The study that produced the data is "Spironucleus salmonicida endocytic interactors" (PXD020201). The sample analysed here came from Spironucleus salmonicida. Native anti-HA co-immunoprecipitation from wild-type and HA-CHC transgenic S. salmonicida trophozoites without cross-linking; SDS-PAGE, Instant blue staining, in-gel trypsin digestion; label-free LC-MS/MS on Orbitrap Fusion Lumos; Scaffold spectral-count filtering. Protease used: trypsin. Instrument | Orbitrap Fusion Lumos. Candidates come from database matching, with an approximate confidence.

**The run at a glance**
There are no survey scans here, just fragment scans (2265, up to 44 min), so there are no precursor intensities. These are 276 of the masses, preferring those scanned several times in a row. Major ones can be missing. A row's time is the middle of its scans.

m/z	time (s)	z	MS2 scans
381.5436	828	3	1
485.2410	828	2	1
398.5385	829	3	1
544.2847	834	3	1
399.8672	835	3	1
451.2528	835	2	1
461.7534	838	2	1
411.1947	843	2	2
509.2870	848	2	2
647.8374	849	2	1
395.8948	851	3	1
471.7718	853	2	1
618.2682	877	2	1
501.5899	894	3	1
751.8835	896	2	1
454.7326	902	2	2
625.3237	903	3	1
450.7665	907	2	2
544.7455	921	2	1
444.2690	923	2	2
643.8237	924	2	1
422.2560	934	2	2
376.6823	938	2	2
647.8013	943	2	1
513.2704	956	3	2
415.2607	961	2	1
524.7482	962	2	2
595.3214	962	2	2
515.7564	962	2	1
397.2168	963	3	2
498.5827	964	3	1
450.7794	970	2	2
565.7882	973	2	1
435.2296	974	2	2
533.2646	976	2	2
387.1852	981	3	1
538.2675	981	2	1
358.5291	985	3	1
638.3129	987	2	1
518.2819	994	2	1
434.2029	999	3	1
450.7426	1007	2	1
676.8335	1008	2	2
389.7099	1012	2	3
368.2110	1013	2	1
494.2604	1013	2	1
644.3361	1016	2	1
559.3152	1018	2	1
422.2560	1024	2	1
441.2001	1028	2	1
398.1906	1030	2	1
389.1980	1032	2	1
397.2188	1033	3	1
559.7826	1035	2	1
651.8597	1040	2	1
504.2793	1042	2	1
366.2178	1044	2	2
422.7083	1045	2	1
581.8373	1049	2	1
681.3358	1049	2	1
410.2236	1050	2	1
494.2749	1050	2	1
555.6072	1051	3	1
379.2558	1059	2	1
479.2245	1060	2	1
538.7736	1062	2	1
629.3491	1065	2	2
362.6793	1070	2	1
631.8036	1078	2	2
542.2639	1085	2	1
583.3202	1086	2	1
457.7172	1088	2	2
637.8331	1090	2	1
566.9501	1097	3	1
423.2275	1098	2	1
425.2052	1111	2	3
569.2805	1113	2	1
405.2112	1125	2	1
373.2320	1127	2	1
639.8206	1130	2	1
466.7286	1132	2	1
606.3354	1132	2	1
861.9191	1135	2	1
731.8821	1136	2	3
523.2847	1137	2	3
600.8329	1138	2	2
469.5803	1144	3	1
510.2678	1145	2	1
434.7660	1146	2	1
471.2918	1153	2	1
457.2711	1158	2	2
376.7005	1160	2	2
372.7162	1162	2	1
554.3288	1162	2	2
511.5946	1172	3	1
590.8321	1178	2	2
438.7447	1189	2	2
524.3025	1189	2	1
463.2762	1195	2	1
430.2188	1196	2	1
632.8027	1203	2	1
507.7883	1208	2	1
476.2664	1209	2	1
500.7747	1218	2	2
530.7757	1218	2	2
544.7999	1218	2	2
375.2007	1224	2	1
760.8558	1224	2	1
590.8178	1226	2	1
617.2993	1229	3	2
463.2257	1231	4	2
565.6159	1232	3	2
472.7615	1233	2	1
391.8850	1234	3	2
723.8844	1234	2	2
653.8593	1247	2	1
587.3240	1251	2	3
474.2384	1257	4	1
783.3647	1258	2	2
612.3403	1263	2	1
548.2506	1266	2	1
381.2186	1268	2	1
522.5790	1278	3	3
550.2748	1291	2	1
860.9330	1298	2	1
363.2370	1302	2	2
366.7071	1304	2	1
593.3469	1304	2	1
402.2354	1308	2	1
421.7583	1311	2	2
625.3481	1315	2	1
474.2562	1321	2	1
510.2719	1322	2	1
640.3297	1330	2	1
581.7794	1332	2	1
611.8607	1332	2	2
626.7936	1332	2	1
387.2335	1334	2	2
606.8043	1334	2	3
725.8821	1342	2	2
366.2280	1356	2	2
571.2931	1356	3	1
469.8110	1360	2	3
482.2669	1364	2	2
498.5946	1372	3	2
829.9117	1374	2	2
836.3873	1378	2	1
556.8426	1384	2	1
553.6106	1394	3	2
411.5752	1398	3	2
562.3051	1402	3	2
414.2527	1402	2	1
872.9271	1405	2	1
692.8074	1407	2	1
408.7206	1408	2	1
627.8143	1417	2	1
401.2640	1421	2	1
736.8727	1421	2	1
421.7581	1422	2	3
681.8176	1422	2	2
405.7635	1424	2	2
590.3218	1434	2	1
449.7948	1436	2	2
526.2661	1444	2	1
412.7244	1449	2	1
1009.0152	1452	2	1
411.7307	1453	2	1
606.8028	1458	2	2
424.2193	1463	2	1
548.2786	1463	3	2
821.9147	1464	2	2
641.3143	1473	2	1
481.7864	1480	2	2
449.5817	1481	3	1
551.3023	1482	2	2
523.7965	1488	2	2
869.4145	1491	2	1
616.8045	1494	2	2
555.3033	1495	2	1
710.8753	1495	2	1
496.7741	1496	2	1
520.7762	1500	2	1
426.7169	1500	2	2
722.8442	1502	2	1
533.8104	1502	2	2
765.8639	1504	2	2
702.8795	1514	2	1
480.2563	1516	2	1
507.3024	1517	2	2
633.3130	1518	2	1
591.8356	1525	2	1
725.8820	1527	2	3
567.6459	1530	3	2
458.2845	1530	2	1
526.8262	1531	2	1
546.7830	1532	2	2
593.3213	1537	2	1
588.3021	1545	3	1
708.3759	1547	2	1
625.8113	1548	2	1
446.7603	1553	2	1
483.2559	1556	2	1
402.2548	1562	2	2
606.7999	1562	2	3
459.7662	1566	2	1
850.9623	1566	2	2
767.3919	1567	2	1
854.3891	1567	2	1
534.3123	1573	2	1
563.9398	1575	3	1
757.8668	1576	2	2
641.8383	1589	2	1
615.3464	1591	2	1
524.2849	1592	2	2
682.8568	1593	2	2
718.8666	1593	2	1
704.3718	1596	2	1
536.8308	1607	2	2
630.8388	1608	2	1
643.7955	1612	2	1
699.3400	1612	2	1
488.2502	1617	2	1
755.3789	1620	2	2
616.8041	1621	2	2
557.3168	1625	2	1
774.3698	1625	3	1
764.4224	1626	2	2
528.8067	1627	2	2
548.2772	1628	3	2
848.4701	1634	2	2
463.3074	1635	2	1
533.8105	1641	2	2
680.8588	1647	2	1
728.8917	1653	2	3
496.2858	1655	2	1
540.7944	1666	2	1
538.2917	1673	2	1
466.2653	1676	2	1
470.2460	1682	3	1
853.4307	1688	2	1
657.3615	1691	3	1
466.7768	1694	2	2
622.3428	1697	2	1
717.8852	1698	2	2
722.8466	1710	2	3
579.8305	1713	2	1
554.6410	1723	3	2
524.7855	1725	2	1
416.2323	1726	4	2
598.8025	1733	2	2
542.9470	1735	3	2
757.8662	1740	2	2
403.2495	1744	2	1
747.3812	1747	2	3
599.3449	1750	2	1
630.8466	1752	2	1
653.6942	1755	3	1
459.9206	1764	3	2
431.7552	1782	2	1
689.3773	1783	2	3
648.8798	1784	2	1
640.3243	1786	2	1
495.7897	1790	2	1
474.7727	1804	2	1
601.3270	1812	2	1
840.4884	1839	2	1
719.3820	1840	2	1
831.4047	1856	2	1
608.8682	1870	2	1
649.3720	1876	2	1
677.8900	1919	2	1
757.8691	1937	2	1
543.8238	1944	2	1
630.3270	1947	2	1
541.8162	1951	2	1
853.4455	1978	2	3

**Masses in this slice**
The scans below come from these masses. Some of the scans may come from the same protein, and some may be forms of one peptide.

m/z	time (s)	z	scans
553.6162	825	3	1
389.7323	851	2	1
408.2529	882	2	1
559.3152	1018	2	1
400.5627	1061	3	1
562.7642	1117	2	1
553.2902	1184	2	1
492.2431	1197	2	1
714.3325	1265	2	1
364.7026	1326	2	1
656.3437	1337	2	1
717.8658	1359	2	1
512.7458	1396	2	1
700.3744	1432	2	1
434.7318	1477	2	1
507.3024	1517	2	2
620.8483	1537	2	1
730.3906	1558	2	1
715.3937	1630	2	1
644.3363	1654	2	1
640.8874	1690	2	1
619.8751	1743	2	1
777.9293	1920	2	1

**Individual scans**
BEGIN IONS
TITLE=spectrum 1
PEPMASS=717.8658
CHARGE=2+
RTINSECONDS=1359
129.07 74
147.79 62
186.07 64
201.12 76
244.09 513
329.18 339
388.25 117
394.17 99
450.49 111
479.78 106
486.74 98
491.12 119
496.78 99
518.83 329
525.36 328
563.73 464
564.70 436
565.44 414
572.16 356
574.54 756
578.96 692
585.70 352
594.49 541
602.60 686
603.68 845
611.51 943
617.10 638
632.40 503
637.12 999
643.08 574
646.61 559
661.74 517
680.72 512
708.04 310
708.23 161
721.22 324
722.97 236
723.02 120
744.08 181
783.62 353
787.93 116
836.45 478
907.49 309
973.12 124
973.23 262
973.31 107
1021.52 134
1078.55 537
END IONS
Candidates:
  AGDIGNAGVYELQK (0.90)
Source protein: T-complex protein 1 subunit gamma (SS50377_18870, V6LBA5)
Identified fragments: b2 at 129.07, b3 at 244.09, y3 at 388.25, y7 at 836.45, y8 at 907.49, y9 at 1021.52, y10 at 1078.55

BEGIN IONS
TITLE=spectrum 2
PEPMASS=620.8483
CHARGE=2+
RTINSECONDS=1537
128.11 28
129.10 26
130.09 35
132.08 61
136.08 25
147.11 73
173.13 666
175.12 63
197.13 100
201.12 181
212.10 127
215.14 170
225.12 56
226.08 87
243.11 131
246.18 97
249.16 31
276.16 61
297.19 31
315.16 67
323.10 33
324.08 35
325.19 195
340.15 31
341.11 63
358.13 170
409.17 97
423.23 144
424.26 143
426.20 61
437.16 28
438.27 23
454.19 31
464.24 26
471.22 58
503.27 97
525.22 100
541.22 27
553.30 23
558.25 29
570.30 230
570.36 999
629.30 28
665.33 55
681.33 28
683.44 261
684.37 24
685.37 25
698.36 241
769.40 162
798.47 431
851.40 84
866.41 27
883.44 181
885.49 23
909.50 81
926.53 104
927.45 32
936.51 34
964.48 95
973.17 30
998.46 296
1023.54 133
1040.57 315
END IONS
Candidates:
  SINQDIPNIVK (0.99)
Source protein: Dynein heavy chain (SS50377_25385, A0A9P8LRZ3)
Identified fragments: y1-H2O at 129.10, y1-NH3 at 130.09, y1 at 147.11, a2 at 173.13, b2 at 201.12, PN internal at 212.10, NQ internal at 243.11, y2 at 246.18, b3 at 315.16, IPN internal at 325.19, NQD internal at 358.13, PNIV internal at 424.26, b4-NH3 at 426.20, IPNI internal at 438.27, INQD internal at 471.22, b5-NH3 at 541.22, b5 at 558.25, y5 at 570.36, y6 at 683.44, y7 at 798.47, y8-NH3 at 909.50, y8 at 926.53, y9-NH3 at 1023.54, y9 at 1040.57

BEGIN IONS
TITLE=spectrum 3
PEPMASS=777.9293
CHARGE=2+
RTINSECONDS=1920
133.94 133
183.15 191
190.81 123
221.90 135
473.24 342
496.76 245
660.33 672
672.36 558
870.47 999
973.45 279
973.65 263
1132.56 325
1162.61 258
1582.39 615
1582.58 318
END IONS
Candidates:
  LVPIFDPIPQNSSK (0.60)
  anything else (0.40)
Source protein: Uncharacterized protein (SS50377_27022, A0A9P8LMD0), if the peptide is right
Identified fragments: PIFD internal at 473.24, y6 at 660.33, y8 at 870.47, y10 at 1132.56

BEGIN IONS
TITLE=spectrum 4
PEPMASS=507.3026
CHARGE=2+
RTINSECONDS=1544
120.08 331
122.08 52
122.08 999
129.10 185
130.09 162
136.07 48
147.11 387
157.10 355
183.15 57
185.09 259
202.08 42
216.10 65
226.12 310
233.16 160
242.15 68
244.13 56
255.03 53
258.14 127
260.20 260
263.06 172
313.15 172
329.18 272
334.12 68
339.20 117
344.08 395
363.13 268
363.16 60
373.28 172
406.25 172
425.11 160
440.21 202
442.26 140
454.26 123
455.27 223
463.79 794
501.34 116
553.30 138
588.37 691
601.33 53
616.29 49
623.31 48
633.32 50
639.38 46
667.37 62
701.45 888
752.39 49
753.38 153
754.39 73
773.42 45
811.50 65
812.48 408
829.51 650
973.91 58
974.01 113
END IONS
Candidates:
  SPQLSQLIK (0.99)
Source protein: Dynein heavy chain (SS50377_25385, A0A9P8LRZ3)
Identified fragments: y1-H2O at 129.10, y1-NH3 at 130.09, y1 at 147.11, a2 at 157.10, b2 at 185.09, SQ internal at 216.10, PQ internal at 226.12, QL internal at 242.15, y2 at 260.20, b3 at 313.15, QLS internal at 329.18, PQL internal at 339.20, y3 at 373.28, y7-H2O^2 at 406.25, LSQL internal at 442.26, y8-NH3^2 at 455.27, y8^2 at 463.79, y4 at 501.34, y5 at 588.37, b6-H2O at 623.31, PQLSQL internal at 667.37, y6 at 701.45, y7-H2O at 811.50, y7-NH3 at 812.48, y7 at 829.51

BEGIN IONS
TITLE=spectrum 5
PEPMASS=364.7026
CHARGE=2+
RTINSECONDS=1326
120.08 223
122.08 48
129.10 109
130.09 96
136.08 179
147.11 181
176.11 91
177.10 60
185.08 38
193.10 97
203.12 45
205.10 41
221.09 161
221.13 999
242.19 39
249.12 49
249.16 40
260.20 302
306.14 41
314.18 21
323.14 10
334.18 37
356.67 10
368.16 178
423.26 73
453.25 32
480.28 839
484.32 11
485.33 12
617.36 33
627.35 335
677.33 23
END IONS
Candidates: unidentified

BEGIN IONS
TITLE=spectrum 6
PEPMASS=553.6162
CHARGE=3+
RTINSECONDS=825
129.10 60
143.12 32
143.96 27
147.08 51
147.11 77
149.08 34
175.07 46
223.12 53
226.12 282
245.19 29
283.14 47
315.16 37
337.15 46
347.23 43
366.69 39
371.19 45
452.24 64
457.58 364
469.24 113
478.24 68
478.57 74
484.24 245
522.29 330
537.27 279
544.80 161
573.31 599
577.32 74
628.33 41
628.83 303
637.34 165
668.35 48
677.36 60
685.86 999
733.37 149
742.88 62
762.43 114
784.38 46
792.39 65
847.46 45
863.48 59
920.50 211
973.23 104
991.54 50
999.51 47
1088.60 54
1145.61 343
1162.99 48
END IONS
Candidates:
  SSNPQGPAGTGKTETVK (0.99)
Source protein: Dynein heavy chain (SS50377_25385, A0A9P8LRZ3)
Identified fragments: y1-H2O at 129.10, a2 at 147.08, y1 at 147.11, b2 at 175.07, PQ internal at 226.12, PQG internal at 283.14, y3 at 347.23, y9-NH3^2 at 452.24, y14^3 at 457.58, y11^2 at 544.80, y12^2 at 573.31, y5 at 577.32, y13-H2O^2 at 628.33, y13-NH3^2 at 628.83, y13^2 at 637.34, y14-NH3^2 at 677.36, y14^2 at 685.86, y15^2 at 742.88, y7 at 762.43, y8 at 863.48, y9 at 920.50, y10 at 991.54, y12 at 1145.61

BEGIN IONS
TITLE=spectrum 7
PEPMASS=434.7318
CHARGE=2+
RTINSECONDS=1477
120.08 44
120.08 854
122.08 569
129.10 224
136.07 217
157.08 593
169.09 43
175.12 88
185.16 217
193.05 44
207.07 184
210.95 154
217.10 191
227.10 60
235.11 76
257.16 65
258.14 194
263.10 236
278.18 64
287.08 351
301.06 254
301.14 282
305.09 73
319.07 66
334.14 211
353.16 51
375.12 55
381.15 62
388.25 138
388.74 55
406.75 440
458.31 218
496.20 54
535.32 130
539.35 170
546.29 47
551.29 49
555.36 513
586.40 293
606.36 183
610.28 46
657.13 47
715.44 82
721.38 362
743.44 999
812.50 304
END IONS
Candidates:
  FDAFLQK (0.75)
  anything else (0.25)
Source protein: Elongation factor 1-alpha (SS50377_16931, V6LHU9), if the peptide is right
Identified fragments: imm F at 120.08, y1-H2O at 129.10, a2 at 235.11, y2-H2O at 257.16, y2-NH3 at 258.14, b2 at 263.10, b3 at 334.14, y3 at 388.25, y4 at 535.32, y5 at 606.36, y6 at 721.38

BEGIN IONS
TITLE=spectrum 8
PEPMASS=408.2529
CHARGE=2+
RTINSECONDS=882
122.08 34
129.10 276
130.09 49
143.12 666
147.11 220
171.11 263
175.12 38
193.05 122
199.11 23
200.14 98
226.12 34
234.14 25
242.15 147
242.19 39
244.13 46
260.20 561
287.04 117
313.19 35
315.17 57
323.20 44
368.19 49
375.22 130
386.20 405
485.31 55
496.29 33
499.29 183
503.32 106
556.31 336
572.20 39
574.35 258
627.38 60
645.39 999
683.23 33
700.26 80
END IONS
Candidates:
  GIAAKDIK (0.99)
Source protein: Elongation factor 1-alpha (SS50377_16931, V6LHU9)
Identified fragments: y1-H2O at 129.10, y1-NH3 at 130.09, a2 at 143.12, y1 at 147.11, b2 at 171.11, AK internal at 200.14, b3 at 242.15, y2-H2O at 242.19, KD internal at 244.13, y2 at 260.20, b4 at 313.19, AKD internal at 315.17, y6^2 at 323.20, y3 at 375.22, AAKD internal at 386.20, y4-H2O at 485.31, y4 at 503.32, b6 at 556.31, y5 at 574.35, y6-H2O at 627.38, y6 at 645.39

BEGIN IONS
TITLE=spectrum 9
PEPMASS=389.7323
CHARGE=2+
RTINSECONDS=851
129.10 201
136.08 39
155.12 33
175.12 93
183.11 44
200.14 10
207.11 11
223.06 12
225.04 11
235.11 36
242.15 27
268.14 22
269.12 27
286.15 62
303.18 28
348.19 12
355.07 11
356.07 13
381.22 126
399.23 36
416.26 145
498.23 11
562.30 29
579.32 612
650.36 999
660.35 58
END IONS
Candidates: none found

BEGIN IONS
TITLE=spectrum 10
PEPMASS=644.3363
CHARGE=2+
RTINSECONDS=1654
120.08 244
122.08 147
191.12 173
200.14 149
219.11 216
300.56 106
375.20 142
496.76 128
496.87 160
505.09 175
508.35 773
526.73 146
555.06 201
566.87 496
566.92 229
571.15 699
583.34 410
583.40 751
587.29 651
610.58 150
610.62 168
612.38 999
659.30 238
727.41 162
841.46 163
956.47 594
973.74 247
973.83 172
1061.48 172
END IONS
Candidates:
  AFLDNDPLVQR (0.99)
Source protein: Uncharacterized protein (SS50377_27022, A0A9P8LMD0)
Identified fragments: imm F at 120.08, a2 at 191.12, b2 at 219.11, y5 at 612.38, y6 at 727.41, y7 at 841.46, y8 at 956.47

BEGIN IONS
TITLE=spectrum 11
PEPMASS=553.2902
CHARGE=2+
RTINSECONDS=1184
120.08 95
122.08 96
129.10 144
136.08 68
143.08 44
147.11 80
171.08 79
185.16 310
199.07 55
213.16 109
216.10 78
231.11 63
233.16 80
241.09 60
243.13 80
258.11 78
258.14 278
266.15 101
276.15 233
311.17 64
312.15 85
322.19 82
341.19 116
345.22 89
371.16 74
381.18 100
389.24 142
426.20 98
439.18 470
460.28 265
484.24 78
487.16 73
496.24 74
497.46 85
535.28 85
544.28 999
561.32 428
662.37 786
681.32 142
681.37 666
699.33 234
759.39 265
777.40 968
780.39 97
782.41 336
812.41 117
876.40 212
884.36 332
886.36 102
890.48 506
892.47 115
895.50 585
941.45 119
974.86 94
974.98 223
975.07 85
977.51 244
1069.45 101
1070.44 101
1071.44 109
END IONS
Candidates:
  QSLDTTALEK (0.99)
Source protein: Dynein heavy chain (SS50377_25385, A0A9P8LRZ3)
Identified fragments: y1-H2O at 129.10, y1 at 147.11, b2-NH3 at 199.07, b2 at 216.10, LE internal at 243.13, y2-H2O at 258.14, y2 at 276.15, b3-H2O at 311.17, b3-NH3 at 312.15, y3 at 389.24, b4-H2O at 426.20, y4 at 460.28, p-H2O^2 at 544.28, y5 at 561.32, y6 at 662.37, b7-H2O at 699.33, y7-H2O at 759.39, y7 at 777.40, b8-H2O at 812.41, y8 at 890.48, b9-H2O at 941.45, y9 at 977.51

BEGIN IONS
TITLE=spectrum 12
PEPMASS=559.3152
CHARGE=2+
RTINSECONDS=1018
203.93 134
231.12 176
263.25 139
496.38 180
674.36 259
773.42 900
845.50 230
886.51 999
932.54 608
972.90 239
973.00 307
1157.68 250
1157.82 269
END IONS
Candidates:
  MVIVQENKR via the M+1 peak (0.90)
Source protein: Dynein heavy chain (SS50377_25385, A0A9P8LRZ3)
Identified fragments: b2 at 231.12, y5 at 674.36, y6 at 773.42, y7 at 886.51

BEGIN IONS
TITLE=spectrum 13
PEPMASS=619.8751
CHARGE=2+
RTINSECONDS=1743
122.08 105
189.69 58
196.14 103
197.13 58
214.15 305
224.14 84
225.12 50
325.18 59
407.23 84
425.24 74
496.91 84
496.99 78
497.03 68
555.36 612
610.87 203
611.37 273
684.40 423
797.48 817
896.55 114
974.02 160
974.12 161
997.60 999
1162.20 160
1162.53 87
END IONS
Candidates:
  QITVLEPVIAR (0.99)
Source protein: Dynein heavy chain (SS50377_25385, A0A9P8LRZ3)
Identified fragments: PV internal at 197.13, a2 at 214.15, b2-H2O at 224.14, b2-NH3 at 225.12, b3-H2O at 325.18, b4-NH3 at 425.24, b5 at 555.36, p-H2O^2 at 610.87, p-NH3^2 at 611.37, b6 at 684.40, y7 at 797.48, y8 at 896.55, y9 at 997.60

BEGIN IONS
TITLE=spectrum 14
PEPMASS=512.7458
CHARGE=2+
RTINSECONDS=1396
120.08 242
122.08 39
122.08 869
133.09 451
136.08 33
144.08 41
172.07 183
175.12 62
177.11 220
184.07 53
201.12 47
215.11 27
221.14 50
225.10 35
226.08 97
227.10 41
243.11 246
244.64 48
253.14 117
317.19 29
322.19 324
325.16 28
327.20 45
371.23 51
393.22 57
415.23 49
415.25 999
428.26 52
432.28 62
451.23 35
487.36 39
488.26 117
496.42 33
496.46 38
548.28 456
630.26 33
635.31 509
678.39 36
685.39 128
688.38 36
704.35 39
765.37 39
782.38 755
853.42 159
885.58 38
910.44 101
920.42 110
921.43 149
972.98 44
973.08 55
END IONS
Candidates:
  NGAFSPEFR (0.99)
Source protein: Sec7 family protein (SS50377_11081, V6M5Y1)
Identified fragments: imm F at 120.08, a2 at 144.08, b2 at 172.07, y1 at 175.12, a3 at 215.11, b3-H2O at 225.10, b3-NH3 at 226.08, PE internal at 227.10, b3 at 243.11, y2 at 322.19, y3 at 451.23, y4 at 548.28, y5 at 635.31, y6 at 782.38, y7 at 853.42, y8 at 910.44

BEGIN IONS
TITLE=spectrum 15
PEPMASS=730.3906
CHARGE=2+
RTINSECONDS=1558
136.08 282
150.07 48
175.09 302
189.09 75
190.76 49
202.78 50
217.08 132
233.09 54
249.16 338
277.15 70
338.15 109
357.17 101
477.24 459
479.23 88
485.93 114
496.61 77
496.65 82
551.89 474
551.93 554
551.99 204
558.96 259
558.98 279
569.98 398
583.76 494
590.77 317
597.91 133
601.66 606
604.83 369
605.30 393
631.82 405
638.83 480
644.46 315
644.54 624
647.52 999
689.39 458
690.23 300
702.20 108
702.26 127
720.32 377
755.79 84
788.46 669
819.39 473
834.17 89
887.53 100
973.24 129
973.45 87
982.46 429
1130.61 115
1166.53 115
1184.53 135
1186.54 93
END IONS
Candidates:
  SEIDQVVLVGGSTR (0.90)
Source protein: Cytosolic HSP70 (SS50377_14414, V6LYF2)
Identified fragments: a2 at 189.09, b2 at 217.08, y5 at 477.24, y7 at 689.39, y8 at 788.46, y9 at 887.53, y11 at 1130.61

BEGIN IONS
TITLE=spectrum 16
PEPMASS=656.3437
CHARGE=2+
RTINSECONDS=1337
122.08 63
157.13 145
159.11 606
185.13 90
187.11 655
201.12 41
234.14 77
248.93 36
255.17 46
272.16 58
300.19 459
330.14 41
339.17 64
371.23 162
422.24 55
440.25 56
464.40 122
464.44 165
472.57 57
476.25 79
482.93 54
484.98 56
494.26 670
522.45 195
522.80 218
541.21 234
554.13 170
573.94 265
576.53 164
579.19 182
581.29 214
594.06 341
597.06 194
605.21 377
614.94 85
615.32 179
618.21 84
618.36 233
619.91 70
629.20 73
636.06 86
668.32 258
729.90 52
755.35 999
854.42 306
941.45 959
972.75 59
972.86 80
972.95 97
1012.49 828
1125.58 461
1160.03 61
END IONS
Candidates:
  SVLASVSSSPYSK (0.99)
Source protein: Dynein heavy chain (SS50377_25385, A0A9P8LRZ3)
Identified fragments: LA-CO internal at 157.13, a2 at 159.11, LA internal at 185.13, b2 at 187.11, y2 at 234.14, LAS internal at 272.16, b3 at 300.19, b4 at 371.23, b5-H2O at 440.25, y4-H2O at 476.25, y4 at 494.26, y5 at 581.29, y6 at 668.32, y7 at 755.35, y8 at 854.42, y9 at 941.45, y10 at 1012.49, y11 at 1125.58

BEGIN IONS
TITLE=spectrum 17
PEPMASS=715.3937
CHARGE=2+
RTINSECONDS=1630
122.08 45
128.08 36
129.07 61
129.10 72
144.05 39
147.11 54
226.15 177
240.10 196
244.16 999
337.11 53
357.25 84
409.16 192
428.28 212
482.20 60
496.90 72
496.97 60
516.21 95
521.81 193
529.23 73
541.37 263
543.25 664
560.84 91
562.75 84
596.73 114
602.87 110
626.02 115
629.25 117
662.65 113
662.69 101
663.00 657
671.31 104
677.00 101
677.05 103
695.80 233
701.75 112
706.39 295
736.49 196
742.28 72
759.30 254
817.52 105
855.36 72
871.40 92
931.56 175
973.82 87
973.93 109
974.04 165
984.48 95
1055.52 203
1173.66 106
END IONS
Candidates:
  QQNQNYIIALPK (0.99)
Source protein: Dynein heavy chain (SS50377_25385, A0A9P8LRZ3)
Identified fragments: y1-H2O at 129.10, y1 at 147.11, y2-H2O at 226.15, b2-NH3 at 240.10, y2 at 244.16, y3 at 357.25, y4 at 428.28, b4-NH3 at 482.20, y5 at 541.37, p-H2O^2 at 706.39, b6-NH3 at 759.30, y7 at 817.52, b7-H2O at 871.40, y8 at 931.56, b8-H2O at 984.48, b9-H2O at 1055.52, y10 at 1173.66

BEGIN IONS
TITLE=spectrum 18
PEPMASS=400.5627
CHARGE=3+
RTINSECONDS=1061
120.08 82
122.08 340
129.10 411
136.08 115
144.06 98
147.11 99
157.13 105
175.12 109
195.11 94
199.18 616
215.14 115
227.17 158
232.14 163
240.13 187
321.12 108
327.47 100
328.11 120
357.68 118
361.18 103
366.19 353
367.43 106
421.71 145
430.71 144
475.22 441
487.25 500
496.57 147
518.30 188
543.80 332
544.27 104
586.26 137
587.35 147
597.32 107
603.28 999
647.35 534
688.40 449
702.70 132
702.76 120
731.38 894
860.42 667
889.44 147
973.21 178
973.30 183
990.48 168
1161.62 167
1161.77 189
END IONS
Candidates:
  ILLEKQNEGR (0.99)
Source protein: Dynein heavy chain (SS50377_25385, A0A9P8LRZ3)
Identified fragments: y1 at 175.12, a2 at 199.18, b2 at 227.17, y2 at 232.14, y6-NH3^2 at 357.68, y3 at 361.18, y6^2 at 366.19, y7-H2O^2 at 421.71, y7^2 at 430.71, y4 at 475.22, y8^2 at 487.25, y9^2 at 543.80, y5-NH3 at 586.26, y5 at 603.28, y6 at 731.38, y7 at 860.42

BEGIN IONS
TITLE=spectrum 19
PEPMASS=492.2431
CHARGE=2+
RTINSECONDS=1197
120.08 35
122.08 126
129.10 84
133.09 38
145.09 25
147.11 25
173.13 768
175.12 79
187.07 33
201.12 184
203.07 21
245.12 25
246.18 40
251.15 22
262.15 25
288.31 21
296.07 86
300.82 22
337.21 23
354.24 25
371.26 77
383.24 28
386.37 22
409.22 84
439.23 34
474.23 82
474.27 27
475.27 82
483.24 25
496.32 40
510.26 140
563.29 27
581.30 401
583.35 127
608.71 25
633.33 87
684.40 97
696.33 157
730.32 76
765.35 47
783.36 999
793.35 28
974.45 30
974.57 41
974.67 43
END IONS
Candidates:
  SLSDATFSR (0.99)
Source protein: Dynein heavy chain (SS50377_25385, A0A9P8LRZ3)
Identified fragments: imm F at 120.08, a2 at 173.13, y1 at 175.12, DA internal at 187.07, b2 at 201.12, SD internal at 203.07, y2-NH3 at 245.12, y2 at 262.15, y3 at 409.22, p-H2O^2 at 483.24, y4 at 510.26, y5-H2O at 563.29, y5 at 581.30, y6 at 696.33, y7-H2O at 765.35, y7 at 783.36

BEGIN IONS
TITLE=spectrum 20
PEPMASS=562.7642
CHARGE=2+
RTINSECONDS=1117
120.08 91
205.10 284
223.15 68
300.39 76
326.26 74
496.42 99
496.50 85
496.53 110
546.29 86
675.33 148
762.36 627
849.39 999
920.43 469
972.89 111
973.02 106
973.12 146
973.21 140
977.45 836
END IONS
Candidates:
  FGASSEIEER (0.99)
Source protein: Dynein heavy chain (SS50377_25385, A0A9P8LRZ3)
Identified fragments: imm F at 120.08, b2 at 205.10, y4 at 546.29, y5 at 675.33, y6 at 762.36, y7 at 849.39, y8 at 920.43, y9 at 977.45

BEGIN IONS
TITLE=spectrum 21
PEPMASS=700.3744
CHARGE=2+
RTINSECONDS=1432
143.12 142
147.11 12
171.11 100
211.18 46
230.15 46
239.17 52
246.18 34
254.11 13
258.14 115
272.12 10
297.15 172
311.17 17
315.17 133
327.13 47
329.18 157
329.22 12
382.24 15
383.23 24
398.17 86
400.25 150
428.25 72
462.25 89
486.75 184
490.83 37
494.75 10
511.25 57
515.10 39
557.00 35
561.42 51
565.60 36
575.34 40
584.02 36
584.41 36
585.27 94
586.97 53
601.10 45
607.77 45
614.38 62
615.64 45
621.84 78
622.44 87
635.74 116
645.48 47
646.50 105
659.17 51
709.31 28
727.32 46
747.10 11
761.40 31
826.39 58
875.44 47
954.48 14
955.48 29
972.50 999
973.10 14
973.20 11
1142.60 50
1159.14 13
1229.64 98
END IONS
Candidates:
  AVSGIPNDAISEVK (0.99)
Source protein: Dynein heavy chain (SS50377_25385, A0A9P8LRZ3)
Identified fragments: a2 at 143.12, y1 at 147.11, b2 at 171.11, a3 at 230.15, y2 at 246.18, b3 at 258.14, b4-H2O at 297.15, b4 at 315.17, PND internal at 327.13, PNDA internal at 398.17, a5 at 400.25, b5 at 428.25, y4 at 462.25, y9^2 at 486.75, PNDAI internal at 511.25, y5 at 575.34, y7 at 761.40, y8 at 875.44, y9-H2O at 954.48, y9-NH3 at 955.48, y9 at 972.50, y11 at 1142.60, y12 at 1229.64

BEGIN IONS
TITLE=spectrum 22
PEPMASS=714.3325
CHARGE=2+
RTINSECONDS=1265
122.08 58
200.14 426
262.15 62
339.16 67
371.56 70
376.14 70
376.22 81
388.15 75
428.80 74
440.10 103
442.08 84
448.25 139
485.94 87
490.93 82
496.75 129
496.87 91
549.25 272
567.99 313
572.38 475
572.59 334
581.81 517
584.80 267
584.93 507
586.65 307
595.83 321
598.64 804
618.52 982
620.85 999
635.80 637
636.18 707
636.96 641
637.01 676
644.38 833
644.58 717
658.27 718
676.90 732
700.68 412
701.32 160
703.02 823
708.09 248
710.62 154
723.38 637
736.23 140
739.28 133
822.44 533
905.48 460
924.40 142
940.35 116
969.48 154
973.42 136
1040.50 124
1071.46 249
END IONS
Candidates:
  TGNDAM[+15.9949]VFQSVSR (0.90)
Source protein: T-complex protein 1 subunit gamma (SS50377_18870, V6LBA5)
Identified fragments: y2 at 262.15, b4 at 388.15, y4 at 448.25, y6 at 723.38, y7 at 822.44, y8-CH4SO at 905.48, y8 at 969.48, y9 at 1040.50

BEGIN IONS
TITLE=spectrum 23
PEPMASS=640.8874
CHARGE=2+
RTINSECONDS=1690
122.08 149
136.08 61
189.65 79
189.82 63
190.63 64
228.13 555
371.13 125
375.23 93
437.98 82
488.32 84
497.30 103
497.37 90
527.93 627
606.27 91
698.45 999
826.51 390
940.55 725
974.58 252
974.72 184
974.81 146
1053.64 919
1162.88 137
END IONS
Candidates:
  VQINQPLISIR (0.99)
Source protein: Ribosomal protein L10 (SS50377_14314, V6LND3)
Identified fragments: b2 at 228.13, y3 at 375.23, y4 at 488.32, y6 at 698.45, y7 at 826.51, y8 at 940.55, y9 at 1053.64

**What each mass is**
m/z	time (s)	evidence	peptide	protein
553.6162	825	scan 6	SSNPQGPAGTGKTETVK	Dynein heavy chain (A0A9P8LRZ3)
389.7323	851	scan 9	no label	-
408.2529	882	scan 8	GIAAKDIK	Elongation factor 1-alpha (V6LHU9)
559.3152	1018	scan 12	MVIVQENKR via the M+1 peak	Dynein heavy chain (A0A9P8LRZ3)
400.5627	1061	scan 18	ILLEKQNEGR	Dynein heavy chain (A0A9P8LRZ3)
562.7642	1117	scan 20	FGASSEIEER	Dynein heavy chain (A0A9P8LRZ3)
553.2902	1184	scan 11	QSLDTTALEK	Dynein heavy chain (A0A9P8LRZ3)
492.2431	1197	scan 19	SLSDATFSR	Dynein heavy chain (A0A9P8LRZ3)
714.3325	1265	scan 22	TGNDAM[+15.9949]VFQSVSR	T-complex protein 1 subunit gamma (V6LBA5)
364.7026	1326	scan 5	no label	-
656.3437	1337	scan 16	SVLASVSSSPYSK	Dynein heavy chain (A0A9P8LRZ3)
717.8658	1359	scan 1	AGDIGNAGVYELQK	T-complex protein 1 subunit gamma (V6LBA5)
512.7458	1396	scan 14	NGAFSPEFR	Sec7 family protein (V6M5Y1)
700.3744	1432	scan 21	AVSGIPNDAISEVK	Dynein heavy chain (A0A9P8LRZ3)
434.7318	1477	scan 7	FDAFLQK (uncertain)	Elongation factor 1-alpha (V6LHU9), if the peptide is right
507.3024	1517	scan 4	SPQLSQLIK	Dynein heavy chain (A0A9P8LRZ3)
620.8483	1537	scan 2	SINQDIPNIVK	Dynein heavy chain (A0A9P8LRZ3)
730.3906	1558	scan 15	SEIDQVVLVGGSTR	Cytosolic HSP70 (V6LYF2)
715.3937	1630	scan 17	QQNQNYIIALPK	Dynein heavy chain (A0A9P8LRZ3)
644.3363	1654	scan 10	AFLDNDPLVQR	Uncharacterized protein (A0A9P8LMD0)
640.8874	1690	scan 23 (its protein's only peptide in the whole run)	VQINQPLISIR	Ribosomal protein L10 (V6LND3) (rests on one peptide)
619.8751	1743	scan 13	QITVLEPVIAR	Dynein heavy chain (A0A9P8LRZ3)
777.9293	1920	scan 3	LVPIFDPIPQNSSK (uncertain)	Uncharacterized protein (A0A9P8LMD0), if the peptide is right

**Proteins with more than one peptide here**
- Scans 1 and 22: 2 peptides of T-complex protein 1 subunit gamma (SS50377_18870, V6LBA5). These scans cover residues 336-349 and 426-438 of its 526 residues.
- Scans 2, 4, 6, 11, 12, 13, 16, 17, 18, 19, 20 and 21: 12 peptides of Dynein heavy chain (SS50377_25385, A0A9P8LRZ3). These scans cover residues 63-72, 93-102, 1195-1207, 1236-1246, 1634-1650, 1859-1867, 1894-1903, 2127-2137, 2422-2433, 2440-2448, 2866-2874 and 2914-2927 of its 4272 residues.